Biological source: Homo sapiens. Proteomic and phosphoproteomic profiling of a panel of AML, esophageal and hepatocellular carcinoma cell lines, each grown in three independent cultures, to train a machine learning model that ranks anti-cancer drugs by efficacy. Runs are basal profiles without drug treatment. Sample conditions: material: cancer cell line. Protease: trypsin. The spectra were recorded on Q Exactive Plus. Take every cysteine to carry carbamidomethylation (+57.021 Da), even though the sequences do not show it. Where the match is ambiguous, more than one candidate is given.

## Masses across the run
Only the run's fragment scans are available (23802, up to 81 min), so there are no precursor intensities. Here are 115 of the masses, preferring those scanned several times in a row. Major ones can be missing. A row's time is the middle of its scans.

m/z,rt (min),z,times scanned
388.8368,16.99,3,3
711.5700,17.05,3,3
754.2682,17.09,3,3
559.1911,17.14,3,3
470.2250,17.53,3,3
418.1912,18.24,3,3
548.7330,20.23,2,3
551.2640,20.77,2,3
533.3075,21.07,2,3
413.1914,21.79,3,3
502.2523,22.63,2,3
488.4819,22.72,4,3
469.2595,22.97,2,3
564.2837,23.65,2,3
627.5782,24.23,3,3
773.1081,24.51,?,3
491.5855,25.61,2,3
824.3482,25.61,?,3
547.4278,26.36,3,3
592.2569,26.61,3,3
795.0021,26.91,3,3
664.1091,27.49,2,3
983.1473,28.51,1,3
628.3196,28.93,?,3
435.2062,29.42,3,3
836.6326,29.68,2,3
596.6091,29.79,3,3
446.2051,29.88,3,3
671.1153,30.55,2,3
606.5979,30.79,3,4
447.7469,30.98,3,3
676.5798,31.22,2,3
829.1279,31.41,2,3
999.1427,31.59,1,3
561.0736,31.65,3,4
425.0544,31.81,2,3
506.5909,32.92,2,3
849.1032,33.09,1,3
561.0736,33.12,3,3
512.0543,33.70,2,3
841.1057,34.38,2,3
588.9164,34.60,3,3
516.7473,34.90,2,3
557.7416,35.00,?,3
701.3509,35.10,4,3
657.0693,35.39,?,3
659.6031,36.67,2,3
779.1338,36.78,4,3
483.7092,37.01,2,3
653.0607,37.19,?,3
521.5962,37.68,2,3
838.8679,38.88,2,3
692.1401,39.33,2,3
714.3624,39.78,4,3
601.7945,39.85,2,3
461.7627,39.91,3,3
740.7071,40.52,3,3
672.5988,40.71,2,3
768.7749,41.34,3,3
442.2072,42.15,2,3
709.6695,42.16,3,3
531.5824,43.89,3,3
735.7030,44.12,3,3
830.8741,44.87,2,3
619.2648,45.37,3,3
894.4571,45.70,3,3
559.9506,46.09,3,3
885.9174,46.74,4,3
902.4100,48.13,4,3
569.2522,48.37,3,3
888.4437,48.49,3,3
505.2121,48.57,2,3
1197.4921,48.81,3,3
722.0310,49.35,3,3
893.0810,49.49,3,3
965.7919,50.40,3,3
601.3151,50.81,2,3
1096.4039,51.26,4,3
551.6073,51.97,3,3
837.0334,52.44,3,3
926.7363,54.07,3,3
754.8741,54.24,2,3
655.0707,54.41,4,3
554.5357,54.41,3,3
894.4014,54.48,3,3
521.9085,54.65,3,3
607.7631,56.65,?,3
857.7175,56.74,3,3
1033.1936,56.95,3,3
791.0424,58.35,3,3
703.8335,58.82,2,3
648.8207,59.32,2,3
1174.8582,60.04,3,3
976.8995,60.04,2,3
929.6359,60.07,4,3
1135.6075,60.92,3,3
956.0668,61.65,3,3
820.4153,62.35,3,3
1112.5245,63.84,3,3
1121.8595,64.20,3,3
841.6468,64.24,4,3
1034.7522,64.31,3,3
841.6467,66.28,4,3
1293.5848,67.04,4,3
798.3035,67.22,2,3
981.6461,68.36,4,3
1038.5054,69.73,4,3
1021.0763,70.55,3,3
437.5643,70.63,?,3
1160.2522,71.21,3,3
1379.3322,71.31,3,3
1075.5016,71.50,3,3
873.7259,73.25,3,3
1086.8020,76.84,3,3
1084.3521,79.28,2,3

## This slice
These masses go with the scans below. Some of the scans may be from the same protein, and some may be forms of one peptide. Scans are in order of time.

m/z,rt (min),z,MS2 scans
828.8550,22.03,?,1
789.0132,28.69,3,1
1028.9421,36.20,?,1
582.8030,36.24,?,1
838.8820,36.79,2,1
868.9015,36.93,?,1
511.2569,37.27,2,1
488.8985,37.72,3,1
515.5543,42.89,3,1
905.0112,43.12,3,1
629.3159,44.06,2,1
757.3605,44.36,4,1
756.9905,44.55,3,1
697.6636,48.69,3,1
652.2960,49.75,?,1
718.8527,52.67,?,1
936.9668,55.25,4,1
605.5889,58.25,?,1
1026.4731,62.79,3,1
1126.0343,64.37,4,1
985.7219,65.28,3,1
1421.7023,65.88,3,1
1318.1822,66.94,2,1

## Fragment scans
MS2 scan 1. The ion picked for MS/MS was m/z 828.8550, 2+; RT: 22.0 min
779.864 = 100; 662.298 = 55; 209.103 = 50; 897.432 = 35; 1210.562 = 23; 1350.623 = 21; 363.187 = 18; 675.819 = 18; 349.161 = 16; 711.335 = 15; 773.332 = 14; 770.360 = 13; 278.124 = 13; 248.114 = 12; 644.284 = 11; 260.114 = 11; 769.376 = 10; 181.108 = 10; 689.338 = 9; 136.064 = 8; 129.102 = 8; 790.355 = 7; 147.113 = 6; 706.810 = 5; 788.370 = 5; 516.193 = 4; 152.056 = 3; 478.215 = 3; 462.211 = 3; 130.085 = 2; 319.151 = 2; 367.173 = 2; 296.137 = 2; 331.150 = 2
Peak assignments:
m/z 129.102: y1-H2O
m/z 130.085: y1-NH3
m/z 147.113: y1
m/z 181.108: a2
m/z 209.103: b2
m/z 278.124: b3-H2O
m/z 296.137: b3
m/z 349.161: b4-H2O
m/z 363.187: y3
m/z 367.173: b4
m/z 478.215: y4
m/z 516.193: internal PSDSE
m/z 644.284: y6-H2O
m/z 662.298: y6
m/z 675.819: y13-H3PO4(2+)
m/z 706.810: b14-H3PO4(2+)
m/z 711.335: y14-H3PO4(2+)
m/z 769.376: b8-H3PO4
m/z 773.332: y7-NH3
m/z 779.864: precursor-H3PO4(2+)
m/z 790.355: y7
m/z 897.432: b9-H3PO4
m/z 1350.623: y13-H3PO4
Proposed peptide: HASAPS[Phospho]HVQPSDSEK - possible; HAS[Phospho]APSHVQPSDSEK - possible
The fragments leave the site open.

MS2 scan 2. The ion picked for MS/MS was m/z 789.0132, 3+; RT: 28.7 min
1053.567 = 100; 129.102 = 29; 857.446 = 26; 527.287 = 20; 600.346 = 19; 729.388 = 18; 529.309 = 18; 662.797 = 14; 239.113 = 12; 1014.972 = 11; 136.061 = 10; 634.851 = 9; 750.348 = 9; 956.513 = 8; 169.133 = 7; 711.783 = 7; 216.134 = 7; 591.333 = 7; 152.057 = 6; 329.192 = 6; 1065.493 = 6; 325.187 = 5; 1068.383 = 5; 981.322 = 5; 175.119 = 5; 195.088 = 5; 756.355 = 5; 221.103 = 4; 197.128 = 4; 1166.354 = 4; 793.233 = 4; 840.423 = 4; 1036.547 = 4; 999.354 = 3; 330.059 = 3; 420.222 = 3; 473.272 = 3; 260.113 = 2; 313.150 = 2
Peak assignments:
m/z 169.133: internal PV-CO
m/z 175.119: y1
m/z 197.128: internal PV
m/z 216.134: internal SK
m/z 221.103: b2-H2O
m/z 239.113: b2
m/z 325.187: internal PVQ
m/z 420.222: y8-H2O(2+)
m/z 527.287: y10(2+)
m/z 529.309: y5
m/z 591.333: y11(2+)
m/z 600.346: y6
m/z 634.851: y12(2+)
m/z 729.388: y7
m/z 756.355: precursor-H3PO4(3+)
m/z 793.233: b7-H2O
m/z 840.423: y8-NH3
m/z 857.446: y8
m/z 956.513: y9
m/z 999.354: b10-H3PO4
m/z 1014.972: y20-H3PO4(2+)
m/z 1036.547: y10-NH3
m/z 1053.567: y10
m/z 1065.493: y21-H3PO4(2+)
m/z 1166.354: b11-H2O
Proposed peptide: HTS[Phospho]CSSAGNDSKPVQEAPSVAR - possible; HTSCS[Phospho]SAGNDSKPVQEAPSVAR - possible; HTSCSS[Phospho]AGNDSKPVQEAPSVAR - unlikely
The fragments leave the site open.

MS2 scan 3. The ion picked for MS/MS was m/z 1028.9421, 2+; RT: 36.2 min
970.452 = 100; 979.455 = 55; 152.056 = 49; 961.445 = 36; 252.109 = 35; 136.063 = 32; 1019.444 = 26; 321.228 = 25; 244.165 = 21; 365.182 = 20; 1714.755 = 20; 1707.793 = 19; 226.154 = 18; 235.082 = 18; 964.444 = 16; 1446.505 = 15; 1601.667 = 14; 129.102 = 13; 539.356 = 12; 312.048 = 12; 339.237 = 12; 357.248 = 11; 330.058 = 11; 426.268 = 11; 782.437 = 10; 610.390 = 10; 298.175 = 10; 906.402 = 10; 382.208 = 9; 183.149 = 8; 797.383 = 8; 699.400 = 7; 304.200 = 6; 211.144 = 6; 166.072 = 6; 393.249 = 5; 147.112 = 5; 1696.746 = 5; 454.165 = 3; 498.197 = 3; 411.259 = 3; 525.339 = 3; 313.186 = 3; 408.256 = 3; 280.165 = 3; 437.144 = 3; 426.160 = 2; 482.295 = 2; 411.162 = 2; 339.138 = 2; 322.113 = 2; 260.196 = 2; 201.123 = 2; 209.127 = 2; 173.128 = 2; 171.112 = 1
Peak assignments:
m/z 129.102: y1-H2O
m/z 147.112: y1
m/z 235.082: b2-NH3
m/z 252.109: b2
m/z 260.196: y2
m/z 322.113: b3-NH3
m/z 339.138: b3
m/z 339.237: y3-H2O
m/z 357.248: y3
m/z 426.268: y4-H3PO4
m/z 437.144: b4-NH3
m/z 454.165: b4
m/z 525.339: y5-H3PO4
m/z 699.400: y7-H3PO4
m/z 797.383: y7
m/z 1707.793: y17-H3PO4
Proposed peptide: NHSDSSTSESEVSSVS[Phospho]PLK - probable

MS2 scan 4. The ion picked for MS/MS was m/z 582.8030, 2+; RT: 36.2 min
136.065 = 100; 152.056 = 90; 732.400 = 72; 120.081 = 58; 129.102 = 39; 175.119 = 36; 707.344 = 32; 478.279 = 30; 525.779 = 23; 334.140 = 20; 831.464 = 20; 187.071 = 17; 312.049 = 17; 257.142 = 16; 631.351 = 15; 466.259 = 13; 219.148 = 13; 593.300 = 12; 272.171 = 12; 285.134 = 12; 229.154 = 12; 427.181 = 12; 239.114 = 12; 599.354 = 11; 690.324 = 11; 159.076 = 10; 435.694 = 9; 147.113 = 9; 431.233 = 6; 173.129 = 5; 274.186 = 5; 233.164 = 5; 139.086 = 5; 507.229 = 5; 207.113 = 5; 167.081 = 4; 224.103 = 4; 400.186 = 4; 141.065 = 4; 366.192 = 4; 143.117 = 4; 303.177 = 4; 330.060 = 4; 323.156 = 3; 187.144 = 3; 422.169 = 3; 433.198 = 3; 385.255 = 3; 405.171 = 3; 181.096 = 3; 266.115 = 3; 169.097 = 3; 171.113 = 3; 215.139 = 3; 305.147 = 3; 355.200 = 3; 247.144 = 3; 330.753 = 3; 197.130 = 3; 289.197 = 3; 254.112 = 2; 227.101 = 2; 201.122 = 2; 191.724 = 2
Peak assignments:
m/z 120.081: imm F
m/z 159.076: a2
m/z 175.119: y1
m/z 187.071: b2
m/z 303.177: y2
m/z 334.140: b3
m/z 431.233: y3
m/z 631.351: y5
m/z 732.400: y6
m/z 831.464: y7
Proposed peptide: GEFVTTVQQR - confident

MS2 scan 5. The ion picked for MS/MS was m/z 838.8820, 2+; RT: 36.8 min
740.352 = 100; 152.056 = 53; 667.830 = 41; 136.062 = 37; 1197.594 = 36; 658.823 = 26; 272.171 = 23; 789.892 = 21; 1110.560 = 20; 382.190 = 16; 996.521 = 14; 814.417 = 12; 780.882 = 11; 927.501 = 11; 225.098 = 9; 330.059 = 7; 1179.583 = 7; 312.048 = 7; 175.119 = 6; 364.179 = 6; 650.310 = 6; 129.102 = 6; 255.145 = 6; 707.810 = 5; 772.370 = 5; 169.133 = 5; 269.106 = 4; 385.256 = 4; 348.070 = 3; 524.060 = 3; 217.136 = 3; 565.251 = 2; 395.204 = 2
Peak assignments:
m/z 175.119: y1
m/z 217.136: a2
m/z 225.098: internal HS
m/z 255.145: y2-NH3
m/z 269.106: internal MH
m/z 272.171: y2
m/z 364.179: b3-H2O
m/z 382.190: b3
m/z 385.256: y3
m/z 565.251: b5-H2O
m/z 667.830: y12-H3PO4(2+)
m/z 707.810: y12-H2O(2+)
m/z 789.892: precursor-H3PO4(2+)
m/z 814.417: y7
m/z 927.501: y8
m/z 996.521: y9-H3PO4
m/z 1110.560: y10-H3PO4
m/z 1197.594: y11-H3PO4
Proposed peptide: LMHSNS[Phospho]LNNSNIPR - confident

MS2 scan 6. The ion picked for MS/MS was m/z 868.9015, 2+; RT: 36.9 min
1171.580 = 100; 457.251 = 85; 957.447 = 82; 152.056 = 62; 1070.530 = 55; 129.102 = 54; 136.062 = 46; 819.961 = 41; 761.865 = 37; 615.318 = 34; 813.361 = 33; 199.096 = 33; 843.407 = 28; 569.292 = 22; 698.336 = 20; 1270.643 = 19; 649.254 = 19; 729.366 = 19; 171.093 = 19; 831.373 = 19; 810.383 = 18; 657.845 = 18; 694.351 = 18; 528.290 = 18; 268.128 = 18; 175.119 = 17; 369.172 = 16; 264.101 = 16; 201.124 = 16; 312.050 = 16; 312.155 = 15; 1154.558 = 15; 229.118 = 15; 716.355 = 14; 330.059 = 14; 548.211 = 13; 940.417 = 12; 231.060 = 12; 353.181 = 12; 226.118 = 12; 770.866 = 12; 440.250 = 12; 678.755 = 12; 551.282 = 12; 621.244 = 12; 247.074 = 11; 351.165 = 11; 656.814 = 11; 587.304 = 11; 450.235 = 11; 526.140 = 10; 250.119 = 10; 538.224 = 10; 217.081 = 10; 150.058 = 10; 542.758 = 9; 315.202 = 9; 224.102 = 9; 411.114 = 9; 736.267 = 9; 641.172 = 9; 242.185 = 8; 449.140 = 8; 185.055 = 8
Peak assignments:
m/z 175.119: y1
m/z 201.124: internal TV
m/z 268.128: b3-H3PO4
m/z 369.172: b4-H3PO4
m/z 449.140: b4-H2O
m/z 457.251: y4
m/z 528.290: y5
m/z 548.211: b5-H2O
m/z 569.292: b6-H3PO4
m/z 615.318: y6
m/z 649.254: b6-H2O
m/z 729.366: y7
m/z 843.407: y8
m/z 940.417: y9-NH3
m/z 957.447: y9
m/z 1070.530: y10
m/z 1154.558: y11-NH3
m/z 1171.580: y11
m/z 1270.643: y12
Proposed peptide: T[Phospho]PSTVTLNNNSAPANR - probable; TPS[Phospho]TVTLNNNSAPANR - unlikely
The fragments leave the site open.

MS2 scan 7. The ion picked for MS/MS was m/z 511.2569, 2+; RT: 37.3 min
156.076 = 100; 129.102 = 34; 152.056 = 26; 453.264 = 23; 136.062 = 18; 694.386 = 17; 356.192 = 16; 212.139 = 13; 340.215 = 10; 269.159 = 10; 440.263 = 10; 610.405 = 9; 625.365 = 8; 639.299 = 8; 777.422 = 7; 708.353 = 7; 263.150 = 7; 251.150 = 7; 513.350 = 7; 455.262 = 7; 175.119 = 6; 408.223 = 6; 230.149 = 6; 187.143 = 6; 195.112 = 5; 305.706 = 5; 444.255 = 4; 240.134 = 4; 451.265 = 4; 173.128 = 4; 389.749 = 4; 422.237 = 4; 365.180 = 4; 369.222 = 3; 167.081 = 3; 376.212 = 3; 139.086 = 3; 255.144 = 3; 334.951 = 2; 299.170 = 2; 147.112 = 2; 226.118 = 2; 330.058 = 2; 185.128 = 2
Peak assignments:
m/z 156.076: y1
m/z 212.139: b2-H2O
m/z 230.149: b2
m/z 251.150: y2-H2O
m/z 269.159: y2
m/z 299.170: b3-H3PO4
m/z 356.192: y3
m/z 455.262: y4
m/z 625.365: y6
m/z 694.386: y7-H3PO4
Proposed peptide: KTS[Phospho]GLVSLH - confident

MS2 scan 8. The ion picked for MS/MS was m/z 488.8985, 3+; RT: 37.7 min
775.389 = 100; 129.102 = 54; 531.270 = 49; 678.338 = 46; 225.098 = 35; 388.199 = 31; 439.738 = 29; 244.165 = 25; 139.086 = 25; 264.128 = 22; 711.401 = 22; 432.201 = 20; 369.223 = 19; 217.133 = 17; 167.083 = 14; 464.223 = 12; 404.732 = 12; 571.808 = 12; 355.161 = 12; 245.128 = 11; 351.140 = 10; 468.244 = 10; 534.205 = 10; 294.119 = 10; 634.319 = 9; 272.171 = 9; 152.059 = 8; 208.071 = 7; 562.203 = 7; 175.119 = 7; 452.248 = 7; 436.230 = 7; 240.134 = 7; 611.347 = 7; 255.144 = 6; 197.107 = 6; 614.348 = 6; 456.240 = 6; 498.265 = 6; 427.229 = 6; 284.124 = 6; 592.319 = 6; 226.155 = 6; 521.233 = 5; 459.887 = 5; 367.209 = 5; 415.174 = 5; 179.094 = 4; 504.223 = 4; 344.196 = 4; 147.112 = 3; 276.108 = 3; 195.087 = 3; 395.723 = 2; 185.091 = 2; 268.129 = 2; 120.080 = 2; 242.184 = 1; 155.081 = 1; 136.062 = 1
Peak assignments:
m/z 120.080: imm F
m/z 175.119: y1
m/z 217.133: internal PF-CO
m/z 225.098: b2
m/z 226.155: internal KP
m/z 242.184: internal LK
m/z 245.128: internal PF
m/z 255.144: y2-NH3
m/z 272.171: y2
m/z 294.119: b3-H3PO4
m/z 344.196: internal PFV
m/z 351.140: b4-H3PO4
m/z 388.199: y6(2+)
m/z 415.174: y3-NH3
m/z 432.201: y3
m/z 452.248: y7(2+)
m/z 456.240: precursor-H3PO4(3+)
m/z 459.887: y11(3+)
m/z 464.223: b5-H3PO4
m/z 531.270: y4
m/z 534.205: a5
m/z 562.203: b5
m/z 571.808: y10-H3PO4(2+)
m/z 592.319: b6-H3PO4
m/z 678.338: y5
m/z 775.389: y6
Proposed peptide: SHS[Phospho]GLKPFVCPR - confident

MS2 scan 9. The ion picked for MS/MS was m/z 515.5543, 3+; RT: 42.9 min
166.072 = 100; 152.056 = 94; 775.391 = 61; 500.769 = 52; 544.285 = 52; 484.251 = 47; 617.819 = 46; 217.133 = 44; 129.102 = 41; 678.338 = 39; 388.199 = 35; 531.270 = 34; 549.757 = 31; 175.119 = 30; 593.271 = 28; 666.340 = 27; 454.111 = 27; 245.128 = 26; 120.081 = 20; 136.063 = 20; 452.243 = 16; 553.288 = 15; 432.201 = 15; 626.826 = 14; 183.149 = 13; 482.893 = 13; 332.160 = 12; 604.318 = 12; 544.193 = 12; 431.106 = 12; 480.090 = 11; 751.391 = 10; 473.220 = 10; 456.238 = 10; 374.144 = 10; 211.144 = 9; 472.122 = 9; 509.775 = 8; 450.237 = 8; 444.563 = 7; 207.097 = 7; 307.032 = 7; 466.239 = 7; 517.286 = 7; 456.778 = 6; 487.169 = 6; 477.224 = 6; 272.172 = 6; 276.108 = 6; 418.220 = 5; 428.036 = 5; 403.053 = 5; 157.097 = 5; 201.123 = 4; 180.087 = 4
Relative to scan 8, this peptide measures about 79.97 Da heavier. Shared peaks include scan 8's y1, y2, y3, y4, y5, y6, y6(2+) and y7(2+).
Peak assignments:
m/z 120.081: imm F
m/z 175.119: y1
m/z 272.172: y2
m/z 388.199: y6(2+)
m/z 431.106: b4-H3PO4
m/z 432.201: y3
m/z 452.243: y7(2+)
m/z 482.893: precursor-H3PO4(3+)
m/z 531.270: y4
m/z 544.193: b5-H3PO4
m/z 678.338: y5
m/z 775.391: y6
Proposed peptide: S[Phospho]HS[Phospho]GLKPFVCPR - confident

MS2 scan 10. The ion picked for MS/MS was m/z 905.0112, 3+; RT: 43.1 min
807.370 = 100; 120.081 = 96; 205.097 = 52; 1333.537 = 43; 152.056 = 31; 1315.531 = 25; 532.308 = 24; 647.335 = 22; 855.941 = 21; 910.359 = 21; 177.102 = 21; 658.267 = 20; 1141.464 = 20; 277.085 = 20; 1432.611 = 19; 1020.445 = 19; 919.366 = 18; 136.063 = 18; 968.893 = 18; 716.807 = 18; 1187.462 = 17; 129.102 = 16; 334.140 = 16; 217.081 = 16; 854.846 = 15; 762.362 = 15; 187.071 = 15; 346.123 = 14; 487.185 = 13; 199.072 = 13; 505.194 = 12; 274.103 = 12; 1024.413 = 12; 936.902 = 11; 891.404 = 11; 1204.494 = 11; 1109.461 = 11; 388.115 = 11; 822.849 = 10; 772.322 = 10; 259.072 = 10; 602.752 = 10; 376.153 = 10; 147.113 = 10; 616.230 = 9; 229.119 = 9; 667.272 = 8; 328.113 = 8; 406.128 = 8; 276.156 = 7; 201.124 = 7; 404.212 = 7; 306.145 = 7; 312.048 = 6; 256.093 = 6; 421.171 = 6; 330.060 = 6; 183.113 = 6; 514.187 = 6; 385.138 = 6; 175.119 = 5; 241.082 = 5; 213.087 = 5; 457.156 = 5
Peak assignments:
m/z 120.081: imm F
m/z 129.102: y1-H2O
m/z 147.113: y1
m/z 177.102: a2
m/z 187.071: internal GE
m/z 199.072: internal ES-H2O
m/z 201.124: internal EV-CO
m/z 205.097: b2
m/z 217.081: internal ES
m/z 229.119: internal EV
m/z 256.093: internal GES-H2O
m/z 274.103: internal GES
m/z 276.156: y2
m/z 277.085: internal EM[Oxidation]
m/z 306.145: a3
m/z 328.113: internal ESE-H2O
m/z 334.140: b3
m/z 346.123: internal ESE
m/z 376.153: internal VEM[Oxidation]
m/z 388.115: internal EM[Oxidation]E-H2O
m/z 404.212: y3
m/z 406.128: internal EM[Oxidation]E
m/z 421.171: b4
m/z 505.194: internal EVEM[Oxidation]
m/z 532.308: y4
m/z 602.752: y10-H3PO4(2+)
m/z 647.335: y5
m/z 667.272: y11-H3PO4(2+)
m/z 716.807: y12-H3PO4(2+)
m/z 762.362: y6
m/z 854.846: y14-H3PO4(2+)
m/z 891.404: y7
m/z 919.366: y15-H3PO4(2+)
m/z 968.893: y16-H3PO4(2+)
m/z 1020.445: y8
m/z 1141.464: y19-H3PO4(2+)
m/z 1204.494: y10-H3PO4
m/z 1333.537: y11-H3PO4
m/z 1432.611: y12-H3PO4
Proposed peptide: FGESEEVEM[Oxidation]EVES[Phospho]DEEDDKQEK - confident

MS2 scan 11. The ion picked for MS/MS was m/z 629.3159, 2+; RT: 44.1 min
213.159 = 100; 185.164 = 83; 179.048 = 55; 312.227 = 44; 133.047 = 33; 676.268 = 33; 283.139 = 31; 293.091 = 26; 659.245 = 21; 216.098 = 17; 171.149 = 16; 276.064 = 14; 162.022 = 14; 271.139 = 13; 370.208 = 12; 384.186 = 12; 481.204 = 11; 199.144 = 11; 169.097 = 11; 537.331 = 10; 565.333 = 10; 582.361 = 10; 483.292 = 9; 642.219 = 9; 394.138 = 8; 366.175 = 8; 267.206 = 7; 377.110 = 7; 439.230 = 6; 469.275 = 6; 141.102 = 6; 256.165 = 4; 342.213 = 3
Peak assignments:
m/z 141.102: internal PA-CO
m/z 169.097: internal PA
m/z 171.149: internal VV-CO
m/z 179.048: y1
m/z 185.164: a2
m/z 199.144: internal VV
m/z 213.159: b2
m/z 216.098: internal NT
m/z 256.165: internal VVG
m/z 271.139: internal VGN
m/z 276.064: y2-NH3
m/z 283.139: internal NPA
m/z 293.091: y2
m/z 312.227: b3
m/z 370.208: internal VVGN
m/z 377.110: y3-NH3
m/z 384.186: internal PANT
m/z 394.138: y3
m/z 565.333: b6-NH3
m/z 582.361: b6
m/z 659.245: y6-NH3
m/z 676.268: y6
Proposed peptide: VIVVGNPANTNC - confident

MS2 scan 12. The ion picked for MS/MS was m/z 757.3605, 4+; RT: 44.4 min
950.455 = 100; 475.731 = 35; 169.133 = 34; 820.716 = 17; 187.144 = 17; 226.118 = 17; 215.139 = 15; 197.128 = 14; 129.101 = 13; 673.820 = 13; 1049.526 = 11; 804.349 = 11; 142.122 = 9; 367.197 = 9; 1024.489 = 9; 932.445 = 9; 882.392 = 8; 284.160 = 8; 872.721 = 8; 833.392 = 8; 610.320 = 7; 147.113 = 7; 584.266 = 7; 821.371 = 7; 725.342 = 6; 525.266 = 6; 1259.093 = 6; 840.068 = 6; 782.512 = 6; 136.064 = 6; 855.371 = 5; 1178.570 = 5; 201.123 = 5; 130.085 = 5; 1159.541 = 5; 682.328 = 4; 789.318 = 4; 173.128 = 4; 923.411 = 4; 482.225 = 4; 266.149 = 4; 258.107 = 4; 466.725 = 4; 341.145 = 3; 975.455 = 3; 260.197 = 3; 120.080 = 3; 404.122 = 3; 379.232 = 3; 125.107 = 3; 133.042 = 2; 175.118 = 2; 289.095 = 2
Peak assignments:
m/z 129.101: y1-H2O
m/z 130.085: y1-NH3
m/z 133.042: imm C(cam)
m/z 147.113: y1
m/z 173.128: internal SL-CO
m/z 187.144: a2
m/z 197.128: b2-H2O
m/z 201.123: internal SL
m/z 215.139: b2
m/z 226.118: internal PQ
m/z 258.107: internal QE
m/z 266.149: internal PVS-H2O
m/z 284.160: internal PVS
m/z 289.095: internal CQ
m/z 341.145: internal PQD
m/z 367.197: y3
m/z 404.122: internal DCQ
m/z 466.725: y8-H2O(2+)
m/z 475.731: y8(2+)
m/z 482.225: y4
m/z 525.266: y9(2+)
m/z 584.266: internal PQDKD
m/z 610.320: y5
m/z 725.342: y6
m/z 855.371: y15(2+)
m/z 872.721: y23(3+)
m/z 932.445: y8-H2O
m/z 950.455: y8
m/z 1024.489: y18(2+)
m/z 1049.526: y9
m/z 1159.541: y21-H3PO4(2+)
m/z 1178.570: y10
Proposed peptide: LTPVSLSNS[Phospho]PIKGADCQEVPQDKDGYK - likely; LTPVSLS[Phospho]NSPIKGADCQEVPQDKDGYK - unlikely
The fragments leave the site open.

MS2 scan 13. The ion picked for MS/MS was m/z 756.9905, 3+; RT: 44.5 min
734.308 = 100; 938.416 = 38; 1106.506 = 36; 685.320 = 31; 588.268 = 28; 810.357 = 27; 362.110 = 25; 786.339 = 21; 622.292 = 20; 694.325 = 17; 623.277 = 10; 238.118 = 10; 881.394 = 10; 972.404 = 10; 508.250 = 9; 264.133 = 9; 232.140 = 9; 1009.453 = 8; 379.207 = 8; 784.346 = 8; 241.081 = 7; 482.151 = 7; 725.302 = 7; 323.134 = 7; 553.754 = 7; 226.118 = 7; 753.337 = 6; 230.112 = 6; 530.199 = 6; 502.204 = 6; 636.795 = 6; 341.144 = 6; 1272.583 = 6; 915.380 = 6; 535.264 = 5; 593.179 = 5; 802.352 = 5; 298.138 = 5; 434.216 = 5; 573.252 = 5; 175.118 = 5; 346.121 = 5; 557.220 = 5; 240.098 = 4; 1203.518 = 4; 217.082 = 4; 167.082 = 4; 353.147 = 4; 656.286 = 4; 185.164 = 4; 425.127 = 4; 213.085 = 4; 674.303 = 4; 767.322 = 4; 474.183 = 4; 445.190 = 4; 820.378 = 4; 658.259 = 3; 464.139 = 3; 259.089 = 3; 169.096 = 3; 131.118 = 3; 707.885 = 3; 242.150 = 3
Peak assignments:
m/z 169.096: b2-H2O
m/z 175.118: y1
m/z 217.082: internal SE
m/z 226.118: internal QP
m/z 230.112: internal QT
m/z 232.140: y2
m/z 298.138: b3-H2O
m/z 346.121: internal SEE
m/z 362.110: internal PPS[Phospho]
m/z 434.216: y4
m/z 445.190: b4
m/z 474.183: internal SEEQ
m/z 530.199: internal PPS[Phospho]PA
m/z 535.264: y5
m/z 553.754: y12(2+)
m/z 573.252: b5
m/z 588.268: y13-H3PO4(2+)
m/z 622.292: y6
m/z 636.795: y14-H3PO4(2+)
m/z 656.286: b6-H2O
m/z 674.303: b6
m/z 685.320: y15-H3PO4(2+)
m/z 725.302: y15-H2O(2+)
m/z 734.308: y15(2+)
m/z 753.337: y7
m/z 784.346: b7-H2O
m/z 802.352: b7
m/z 810.357: y8
m/z 881.394: y9
m/z 938.416: y10
m/z 1009.453: y11
m/z 1106.506: y12
m/z 1272.583: y14-H3PO4
Proposed peptide: VSEEQTQPPS[Phospho]PAGAGMSTAMGR - confident

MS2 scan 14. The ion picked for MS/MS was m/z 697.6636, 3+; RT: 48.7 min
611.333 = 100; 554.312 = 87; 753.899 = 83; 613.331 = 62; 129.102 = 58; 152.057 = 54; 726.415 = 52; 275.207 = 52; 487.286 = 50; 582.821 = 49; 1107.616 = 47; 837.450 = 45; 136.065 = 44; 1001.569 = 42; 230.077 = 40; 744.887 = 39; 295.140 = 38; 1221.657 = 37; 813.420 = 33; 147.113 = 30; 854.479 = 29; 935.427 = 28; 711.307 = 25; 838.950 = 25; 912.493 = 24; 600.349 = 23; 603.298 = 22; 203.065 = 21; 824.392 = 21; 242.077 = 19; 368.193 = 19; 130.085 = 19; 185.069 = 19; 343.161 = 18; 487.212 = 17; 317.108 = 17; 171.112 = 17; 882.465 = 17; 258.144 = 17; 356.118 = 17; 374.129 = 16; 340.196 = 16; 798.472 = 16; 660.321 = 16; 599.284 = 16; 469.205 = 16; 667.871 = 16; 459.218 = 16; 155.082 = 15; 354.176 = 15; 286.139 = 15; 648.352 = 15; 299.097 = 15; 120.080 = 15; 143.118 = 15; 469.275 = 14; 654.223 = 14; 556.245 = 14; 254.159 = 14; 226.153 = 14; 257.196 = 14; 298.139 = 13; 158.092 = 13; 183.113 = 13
Peak assignments:
m/z 129.102: y1-H2O
m/z 130.085: y1-NH3
m/z 143.118: internal GL-CO
m/z 147.113: y1
m/z 155.082: internal GP
m/z 171.112: internal GL
m/z 203.065: internal DS
m/z 230.077: b3
m/z 257.196: y2-H2O
m/z 258.144: internal SGL
m/z 275.207: y2
m/z 286.139: internal GLD
m/z 299.097: b4-H2O
m/z 317.108: b4
m/z 343.161: internal GLDG
m/z 356.118: b5-H2O
m/z 374.129: b5
m/z 459.218: a6
m/z 469.205: b6-H2O
m/z 469.275: y4-H2O
m/z 487.212: b6
m/z 487.286: y4
m/z 554.312: y11-H3PO4(2+)
m/z 582.821: y12-H3PO4(2+)
m/z 603.298: y11(2+)
m/z 611.333: y13-H3PO4(2+)
m/z 613.331: y6-H3PO4
m/z 660.321: y13(2+)
m/z 667.871: y14-H3PO4(2+)
m/z 711.307: y6
m/z 726.415: y7-H3PO4
m/z 753.899: y16-H3PO4(2+)
m/z 824.392: y7
m/z 838.950: y18-H3PO4(2+)
m/z 854.479: y8-H3PO4
m/z 882.465: y19-H3PO4(2+)
m/z 935.427: y8-NH3
m/z 1107.616: y11-H3PO4
m/z 1221.657: y13-H3PO4
Proposed peptide: GGDSGLDGLGGPGVQLGS[Phospho]PDKK - confident

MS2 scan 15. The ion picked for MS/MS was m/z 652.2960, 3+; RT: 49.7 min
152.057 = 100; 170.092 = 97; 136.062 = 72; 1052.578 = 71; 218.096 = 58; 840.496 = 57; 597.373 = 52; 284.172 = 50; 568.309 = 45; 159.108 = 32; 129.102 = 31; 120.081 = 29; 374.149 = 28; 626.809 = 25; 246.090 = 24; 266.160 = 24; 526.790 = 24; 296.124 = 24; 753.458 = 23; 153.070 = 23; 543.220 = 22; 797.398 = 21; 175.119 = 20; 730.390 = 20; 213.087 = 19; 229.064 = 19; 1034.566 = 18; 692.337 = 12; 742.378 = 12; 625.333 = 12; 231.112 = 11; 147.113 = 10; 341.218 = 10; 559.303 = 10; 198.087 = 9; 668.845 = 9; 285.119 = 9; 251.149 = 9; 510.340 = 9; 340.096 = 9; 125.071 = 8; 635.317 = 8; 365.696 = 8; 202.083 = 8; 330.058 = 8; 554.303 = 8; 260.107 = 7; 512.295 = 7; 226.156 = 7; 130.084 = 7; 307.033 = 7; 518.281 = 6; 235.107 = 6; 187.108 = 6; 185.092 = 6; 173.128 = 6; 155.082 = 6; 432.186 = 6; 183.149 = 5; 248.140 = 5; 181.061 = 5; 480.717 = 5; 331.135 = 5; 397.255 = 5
Peak assignments:
m/z 120.081: imm F
m/z 129.102: y1-H2O
m/z 130.084: y1-NH3
m/z 147.113: y1
m/z 185.092: internal PD-CO
m/z 187.108: internal VS
m/z 202.083: internal SN
m/z 213.087: internal PD
m/z 218.096: a2
m/z 229.064: b2-NH3
m/z 235.107: internal FS
m/z 246.090: b2
m/z 251.149: internal LH
m/z 260.107: internal MQ
m/z 266.160: y2-H2O
m/z 284.172: y2
m/z 374.149: b3
m/z 397.255: y3
m/z 510.340: y4
m/z 518.281: y10-NH3(2+)
m/z 526.790: y10(2+)
m/z 568.309: y11-H3PO4(2+)
m/z 597.373: y5
m/z 625.333: y12-H3PO4(2+)
m/z 668.845: y13-H3PO4(2+)
m/z 742.378: y14-H3PO4(2+)
m/z 753.458: y7
m/z 840.496: y8
m/z 1034.566: y10-H2O
m/z 1052.578: y10
Proposed peptide: NMQFSNT[Phospho]PDSGVSLLHK - confident

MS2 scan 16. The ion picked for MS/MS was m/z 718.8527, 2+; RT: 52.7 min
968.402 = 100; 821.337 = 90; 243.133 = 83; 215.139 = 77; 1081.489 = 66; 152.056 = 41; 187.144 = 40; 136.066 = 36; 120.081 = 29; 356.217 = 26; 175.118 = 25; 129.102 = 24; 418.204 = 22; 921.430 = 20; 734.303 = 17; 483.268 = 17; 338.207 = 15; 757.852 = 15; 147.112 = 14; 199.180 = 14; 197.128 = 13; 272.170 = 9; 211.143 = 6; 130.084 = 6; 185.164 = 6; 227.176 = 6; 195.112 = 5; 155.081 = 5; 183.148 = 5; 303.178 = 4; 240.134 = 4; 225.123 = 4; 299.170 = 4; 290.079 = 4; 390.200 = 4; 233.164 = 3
Peak assignments:
m/z 120.081: imm F
m/z 175.118: y1
m/z 199.180: internal LI-CO
m/z 215.139: a2
m/z 225.123: b2-H2O
m/z 227.176: internal LI
m/z 243.133: b2
m/z 338.207: b3-H2O
m/z 356.217: b3
m/z 418.204: y3
m/z 734.303: y6
m/z 821.337: y7
m/z 968.402: y8
m/z 1081.489: y9
Proposed peptide: ELILFSNSDNER - confident

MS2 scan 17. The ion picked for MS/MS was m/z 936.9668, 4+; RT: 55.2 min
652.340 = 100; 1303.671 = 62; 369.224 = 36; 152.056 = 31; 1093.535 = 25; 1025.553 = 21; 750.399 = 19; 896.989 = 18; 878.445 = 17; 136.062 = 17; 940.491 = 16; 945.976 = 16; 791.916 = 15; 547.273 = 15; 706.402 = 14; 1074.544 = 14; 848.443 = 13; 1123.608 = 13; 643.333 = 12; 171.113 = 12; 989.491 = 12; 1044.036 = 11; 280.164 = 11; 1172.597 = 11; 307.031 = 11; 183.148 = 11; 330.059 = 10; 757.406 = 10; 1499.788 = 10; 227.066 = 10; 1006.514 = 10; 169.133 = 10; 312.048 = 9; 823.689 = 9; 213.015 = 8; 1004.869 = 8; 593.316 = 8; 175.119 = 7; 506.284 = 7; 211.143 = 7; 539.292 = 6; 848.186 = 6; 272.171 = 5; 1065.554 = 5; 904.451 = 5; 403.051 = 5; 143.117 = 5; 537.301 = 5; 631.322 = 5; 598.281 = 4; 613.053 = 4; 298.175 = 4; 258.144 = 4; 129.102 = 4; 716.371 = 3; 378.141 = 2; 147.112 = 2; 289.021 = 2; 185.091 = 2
Peak assignments:
m/z 143.117: a2
m/z 171.113: b2
m/z 175.119: y1
m/z 183.148: internal PL-CO
m/z 185.091: internal SP
m/z 211.143: internal PL
m/z 258.144: b3
m/z 272.171: y2
m/z 280.164: internal SPL-H2O
m/z 298.175: internal SPL
m/z 369.224: y3
m/z 378.141: internal PLS[Phospho]
m/z 506.284: y4
m/z 537.301: b6-H3PO4
m/z 547.273: y10(2+)
m/z 593.316: y5
m/z 598.281: internal PLSQGD
m/z 643.333: y12-H2O(2+)
m/z 652.340: y12(2+)
m/z 706.402: y6
m/z 750.399: y14(2+)
m/z 791.916: y15-H3PO4(2+)
m/z 878.445: y8
m/z 1006.514: y9
m/z 1074.544: b21-H3PO4(2+)
m/z 1093.535: y10
m/z 1172.597: b23-H3PO4(2+)
m/z 1303.671: y12
m/z 1499.788: y14
Proposed peptide: VASPLS[Phospho]PTSLTHTSRPPAALT[Phospho]PVPLSQGDLSHPPR - possible; VASPLS[Phospho]PTS[Phospho]LTHTSRPPAALTPVPLSQGDLSHPPR - unlikely; VASPLS[Phospho]PTSLTHTS[Phospho]RPPAALTPVPLSQGDLSHPPR - unlikely; VASPLSPTS[Phospho]LTHTSRPPAALT[Phospho]PVPLSQGDLSHPPR - unlikely
The fragments leave the site open.

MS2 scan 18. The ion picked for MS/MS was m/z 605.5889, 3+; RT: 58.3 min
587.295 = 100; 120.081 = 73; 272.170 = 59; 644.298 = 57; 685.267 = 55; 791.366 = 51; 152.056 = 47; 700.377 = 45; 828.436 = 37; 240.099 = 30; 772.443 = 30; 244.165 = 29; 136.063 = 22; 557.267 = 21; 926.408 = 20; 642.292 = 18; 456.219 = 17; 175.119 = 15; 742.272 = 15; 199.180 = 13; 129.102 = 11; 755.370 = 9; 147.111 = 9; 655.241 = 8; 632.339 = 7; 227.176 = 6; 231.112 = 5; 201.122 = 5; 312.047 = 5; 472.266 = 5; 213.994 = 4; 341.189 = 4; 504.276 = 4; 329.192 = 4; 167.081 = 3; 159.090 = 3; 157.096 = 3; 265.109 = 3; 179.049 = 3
Peak assignments:
m/z 120.081: imm F
m/z 175.119: y1
m/z 272.170: y2
m/z 341.189: y3-H3PO4
m/z 456.219: y4-H3PO4
m/z 472.266: b4-H3PO4
m/z 557.267: y5-H3PO4
m/z 587.295: b5-H3PO4
m/z 644.298: y6-H3PO4
m/z 655.241: y5
m/z 685.267: b5
m/z 700.377: b6-H3PO4
m/z 742.272: y6
m/z 791.366: y7-H3PO4
m/z 828.436: b7-H3PO4
m/z 926.408: b7
Proposed peptide: S[Phospho]RVFDLQFSTDS[Phospho]PR - confident

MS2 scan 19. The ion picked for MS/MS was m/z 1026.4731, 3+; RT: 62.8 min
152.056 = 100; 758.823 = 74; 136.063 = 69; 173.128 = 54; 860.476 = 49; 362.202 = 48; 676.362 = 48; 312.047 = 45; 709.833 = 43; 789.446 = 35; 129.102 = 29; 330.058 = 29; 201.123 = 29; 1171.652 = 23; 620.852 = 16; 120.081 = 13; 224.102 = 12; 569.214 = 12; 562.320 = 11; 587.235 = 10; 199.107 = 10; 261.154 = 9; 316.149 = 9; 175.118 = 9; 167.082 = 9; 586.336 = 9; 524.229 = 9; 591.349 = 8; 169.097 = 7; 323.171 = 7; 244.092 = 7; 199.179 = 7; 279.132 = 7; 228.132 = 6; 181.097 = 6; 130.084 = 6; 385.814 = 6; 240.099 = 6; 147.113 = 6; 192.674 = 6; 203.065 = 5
Peak assignments:
m/z 129.102: y1-H2O
m/z 147.113: y1
m/z 173.128: a2
m/z 201.123: b2
m/z 261.154: y2
m/z 316.149: b3
m/z 362.202: y3
m/z 562.320: y5
m/z 586.336: y11(2+)
m/z 587.235: b6-H2O
m/z 620.852: y12-H3PO4(2+)
m/z 676.362: y6
m/z 789.446: y7
m/z 860.476: y8
m/z 1171.652: y11
Proposed peptide: SIDSDSLGM[Oxidation]ECIISGSAS[Phospho]PTLAINTVTNK - likely

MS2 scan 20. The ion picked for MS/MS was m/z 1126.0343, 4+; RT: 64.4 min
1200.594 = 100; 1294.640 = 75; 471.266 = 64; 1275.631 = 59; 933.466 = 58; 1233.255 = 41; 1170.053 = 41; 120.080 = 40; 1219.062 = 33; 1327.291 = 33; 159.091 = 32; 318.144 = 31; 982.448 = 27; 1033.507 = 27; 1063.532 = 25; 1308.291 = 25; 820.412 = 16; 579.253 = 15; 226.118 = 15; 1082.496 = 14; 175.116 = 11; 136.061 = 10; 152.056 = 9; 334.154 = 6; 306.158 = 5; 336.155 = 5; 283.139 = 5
Peak assignments:
m/z 120.080: imm F
m/z 159.091: imm W
m/z 175.116: y1
m/z 226.118: internal PQ
m/z 283.139: internal GPQ
m/z 306.158: internal FW-CO
m/z 318.144: b3-H2O
m/z 334.154: internal FW
m/z 336.155: b3
m/z 471.266: y4
m/z 579.253: b5
m/z 820.412: y15-H3PO4(2+)
m/z 933.466: y17-H3PO4(2+)
m/z 982.448: y17(2+)
m/z 1033.507: y19-H3PO4(2+)
m/z 1082.496: y19(2+)
m/z 1170.053: y21-H3PO4(2+)
m/z 1219.062: y21(2+)
m/z 1233.255: y33(3+)
m/z 1308.291: y35(3+)
m/z 1327.291: y36(3+)
Proposed peptide: STFWGPQPWEGRPPATGLVSWAEPEQRPEASVQFGS[Phospho]PQAR - probable

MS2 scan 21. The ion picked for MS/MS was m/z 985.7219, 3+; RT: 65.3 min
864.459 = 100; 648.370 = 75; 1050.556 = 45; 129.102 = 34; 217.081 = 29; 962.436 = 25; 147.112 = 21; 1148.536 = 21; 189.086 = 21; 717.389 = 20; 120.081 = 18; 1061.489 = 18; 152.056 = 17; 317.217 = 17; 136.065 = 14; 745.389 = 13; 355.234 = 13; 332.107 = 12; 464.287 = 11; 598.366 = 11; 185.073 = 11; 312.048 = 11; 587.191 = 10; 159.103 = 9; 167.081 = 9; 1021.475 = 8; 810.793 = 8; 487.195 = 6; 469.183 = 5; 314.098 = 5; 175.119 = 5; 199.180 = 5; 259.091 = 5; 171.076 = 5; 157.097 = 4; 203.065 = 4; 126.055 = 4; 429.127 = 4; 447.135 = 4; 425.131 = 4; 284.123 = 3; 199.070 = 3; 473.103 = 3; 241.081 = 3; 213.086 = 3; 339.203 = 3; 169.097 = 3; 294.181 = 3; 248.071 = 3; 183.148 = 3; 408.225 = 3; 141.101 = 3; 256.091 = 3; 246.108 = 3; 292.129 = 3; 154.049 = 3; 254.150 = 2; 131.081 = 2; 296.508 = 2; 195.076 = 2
Peak assignments:
m/z 120.081: imm F
m/z 129.102: y1-H2O
m/z 147.112: y1
m/z 189.086: a2
m/z 199.070: b2-H2O
m/z 203.065: internal DS
m/z 217.081: b2
m/z 241.081: internal EE-H2O
m/z 246.108: internal SAS
m/z 259.091: internal EE
m/z 292.129: internal SFG
m/z 314.098: b3-H2O
m/z 317.217: y3
m/z 332.107: b3
m/z 429.127: b4-H2O
m/z 447.135: b4
m/z 464.287: y4
m/z 587.191: b6-H3PO4
m/z 648.370: y6
m/z 717.389: y7-H3PO4
m/z 864.459: y8-H3PO4
m/z 962.436: y8
m/z 1050.556: y10-H3PO4
m/z 1148.536: y10
Proposed peptide: SEDDS[Phospho]AKFDSNEEDSASVFS[Phospho]PSFGLK - possible; SEDDSAKFDS[Phospho]NEEDSASVFS[Phospho]PSFGLK - unlikely
The fragments leave the site open.

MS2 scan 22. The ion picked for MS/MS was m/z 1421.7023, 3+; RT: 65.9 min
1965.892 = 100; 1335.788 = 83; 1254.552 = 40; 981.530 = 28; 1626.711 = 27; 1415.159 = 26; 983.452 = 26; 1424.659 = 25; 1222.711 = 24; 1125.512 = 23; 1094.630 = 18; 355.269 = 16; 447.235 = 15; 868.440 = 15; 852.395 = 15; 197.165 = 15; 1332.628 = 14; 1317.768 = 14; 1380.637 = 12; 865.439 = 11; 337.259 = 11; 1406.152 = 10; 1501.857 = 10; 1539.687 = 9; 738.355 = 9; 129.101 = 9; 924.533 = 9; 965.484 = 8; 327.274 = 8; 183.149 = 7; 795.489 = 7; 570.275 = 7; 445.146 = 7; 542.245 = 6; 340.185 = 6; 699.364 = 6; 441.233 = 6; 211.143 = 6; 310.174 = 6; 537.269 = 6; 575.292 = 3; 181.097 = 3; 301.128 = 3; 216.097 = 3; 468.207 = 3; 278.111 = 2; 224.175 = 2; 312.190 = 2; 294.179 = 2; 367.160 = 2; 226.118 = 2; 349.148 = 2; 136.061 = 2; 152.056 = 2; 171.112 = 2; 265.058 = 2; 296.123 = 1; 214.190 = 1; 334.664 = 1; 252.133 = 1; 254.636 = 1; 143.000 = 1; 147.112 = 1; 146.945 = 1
Peak assignments:
m/z 129.101: y1-H2O
m/z 147.112: y1
m/z 171.112: internal GL
m/z 183.149: internal IP-CO
m/z 211.143: internal IP
m/z 214.190: a2
m/z 216.097: internal SQ
m/z 224.175: b2-H2O
m/z 265.058: internal PS[Phospho]
m/z 278.111: internal NY
m/z 294.179: internal IPT-H2O
m/z 301.128: internal HY
m/z 310.174: y2
m/z 312.190: internal IPT
m/z 327.274: a3
m/z 337.259: b3-H2O
m/z 340.185: internal PLE
m/z 355.269: b3
m/z 441.233: internal PTLE
m/z 447.235: y3
m/z 542.245: internal PLESD
m/z 570.275: internal PTLEE
m/z 575.292: y4
m/z 738.355: y5
m/z 795.489: b7
m/z 852.395: y6
m/z 924.533: b8
m/z 965.484: y7
m/z 983.452: y16(2+)
m/z 1094.630: b10
m/z 1125.512: y8
m/z 1222.711: b11
m/z 1254.552: y9
m/z 1317.768: b12-H2O
m/z 1332.628: y23(2+)
m/z 1335.788: b12
m/z 1424.659: y11
m/z 1501.857: b14-H3PO4
m/z 1539.687: y12
m/z 1626.711: y13
m/z 1965.892: y16
Proposed peptide: KIIPTLEEGLQLPS[Phospho]PTATSQLPLESDAVECLNYQHYK - confident

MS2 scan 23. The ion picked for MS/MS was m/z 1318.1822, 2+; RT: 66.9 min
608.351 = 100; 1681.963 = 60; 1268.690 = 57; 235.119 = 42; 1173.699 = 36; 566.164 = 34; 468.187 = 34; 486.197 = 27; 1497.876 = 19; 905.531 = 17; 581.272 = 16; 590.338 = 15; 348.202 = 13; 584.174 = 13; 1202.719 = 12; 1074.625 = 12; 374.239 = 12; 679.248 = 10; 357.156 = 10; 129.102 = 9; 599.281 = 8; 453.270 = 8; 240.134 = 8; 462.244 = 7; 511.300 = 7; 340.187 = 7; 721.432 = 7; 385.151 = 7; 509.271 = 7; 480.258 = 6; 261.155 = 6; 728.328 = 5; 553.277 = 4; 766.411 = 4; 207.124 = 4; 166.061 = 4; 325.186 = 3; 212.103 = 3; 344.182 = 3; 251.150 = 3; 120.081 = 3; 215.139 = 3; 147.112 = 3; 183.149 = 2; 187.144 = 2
Peak assignments:
m/z 120.081: imm F
m/z 129.102: y1-H2O
m/z 147.112: y1
m/z 187.144: internal TI-CO
m/z 207.124: internal PH-CO
m/z 212.103: internal PN
m/z 215.139: internal TI
m/z 235.119: internal PH
m/z 251.150: internal HI
m/z 261.155: y2
m/z 325.186: internal PNI
m/z 340.187: internal PIE
m/z 344.182: internal TIE
m/z 348.202: internal IPH
m/z 374.239: y3
m/z 385.151: b4-H3PO4
m/z 453.270: internal IPIE
m/z 462.244: internal PHIN
m/z 486.197: b5-H3PO4
m/z 509.271: internal PSPNI
m/z 511.300: y4
m/z 566.164: b5-H2O
m/z 584.174: b5
m/z 599.281: b6-H3PO4
m/z 608.351: y5
m/z 679.248: b6-H2O
m/z 721.432: y6
m/z 728.328: b7-H3PO4
m/z 905.531: y16(2+)
m/z 1173.699: y10
m/z 1497.876: y13
m/z 1681.963: y15
Proposed peptide: [Gln->pyro-Glu]-QGS[Phospho]FTIEKPSPNIPIELIPHINK - probable; [Gln->pyro-Glu]-QGSFT[Phospho]IEKPSPNIPIELIPHINK - unlikely
The fragments leave the site open.

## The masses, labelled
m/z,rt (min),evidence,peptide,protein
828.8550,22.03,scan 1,HASAPS[Phospho]HVQPSDSEK (site uncertain),TBC1D4
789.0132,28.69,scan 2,HTS[Phospho]CSSAGNDSKPVQEAPSVAR (site uncertain),STIM2
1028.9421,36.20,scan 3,NHSDSSTSESEVSSVS[Phospho]PLK,PPP4R2
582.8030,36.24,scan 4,GEFVTTVQQR,MDH1
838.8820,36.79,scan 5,LMHSNS[Phospho]LNNSNIPR,PDE4A
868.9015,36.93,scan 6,T[Phospho]PSTVTLNNNSAPANR (site uncertain),KIDINS220
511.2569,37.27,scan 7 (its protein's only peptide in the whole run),KTS[Phospho]GLVSLH,PRKG2 (rests on one peptide)
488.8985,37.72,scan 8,SHS[Phospho]GLKPFVCPR,ZNF787
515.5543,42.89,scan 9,S[Phospho]HS[Phospho]GLKPFVCPR,ZNF787
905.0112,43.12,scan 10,FGESEEVEM[Oxidation]EVES[Phospho]DEEDDKQEK,SF3A1
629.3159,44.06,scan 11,VIVVGNPANTNC,MDH1
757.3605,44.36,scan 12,LTPVSLSNS[Phospho]PIKGADCQEVPQDKDGYK (site uncertain),ATRX
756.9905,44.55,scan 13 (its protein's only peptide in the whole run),VSEEQTQPPS[Phospho]PAGAGMSTAMGR,IFI16 (rests on one peptide)
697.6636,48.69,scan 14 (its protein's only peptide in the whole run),GGDSGLDGLGGPGVQLGS[Phospho]PDKK,PYGO1 (rests on one peptide)
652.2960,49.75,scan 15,NMQFSNT[Phospho]PDSGVSLLHK,ITSN2
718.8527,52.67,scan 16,ELILFSNSDNER,TOP2B (or a close relative)
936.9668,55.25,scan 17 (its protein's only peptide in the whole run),VASPLS[Phospho]PTSLTHTSRPPAALT[Phospho]PVPLSQGDLSHPPR (only a guess),"PHF23, if the peptide is right (rests on one peptide)"
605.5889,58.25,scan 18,S[Phospho]RVFDLQFSTDS[Phospho]PR,NCAPH
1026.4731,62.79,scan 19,SIDSDSLGM[Oxidation]ECIISGSAS[Phospho]PTLAINTVTNK (uncertain),"FOXJ3, if the peptide is right"
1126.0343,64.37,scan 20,STFWGPQPWEGRPPATGLVSWAEPEQRPEASVQFGS[Phospho]PQAR,C16orf54
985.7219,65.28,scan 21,SEDDS[Phospho]AKFDSNEEDSASVFS[Phospho]PSFGLK (site uncertain),TOP2B
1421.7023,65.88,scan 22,KIIPTLEEGLQLPS[Phospho]PTATSQLPLESDAVECLNYQHYK,HNRNPK
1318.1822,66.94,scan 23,[Gln->pyro-Glu]-QGS[Phospho]FTIEKPSPNIPIELIPHINK (site uncertain),CEP170

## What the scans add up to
- Scans 4 and 11: 2 peptides of Malate dehydrogenase, cytoplasmic (MDH1, P40925). These scans cover residues 126-137 and 221-230 of its 334 residues.
- Scans 16 and 21: 2 peptides of DNA topoisomerase 2-beta (TOP2B, Q02880). These scans cover residues 723-734 and 1457-1482 of its 1626 residues. 1 of the peptides could also come from a close relative.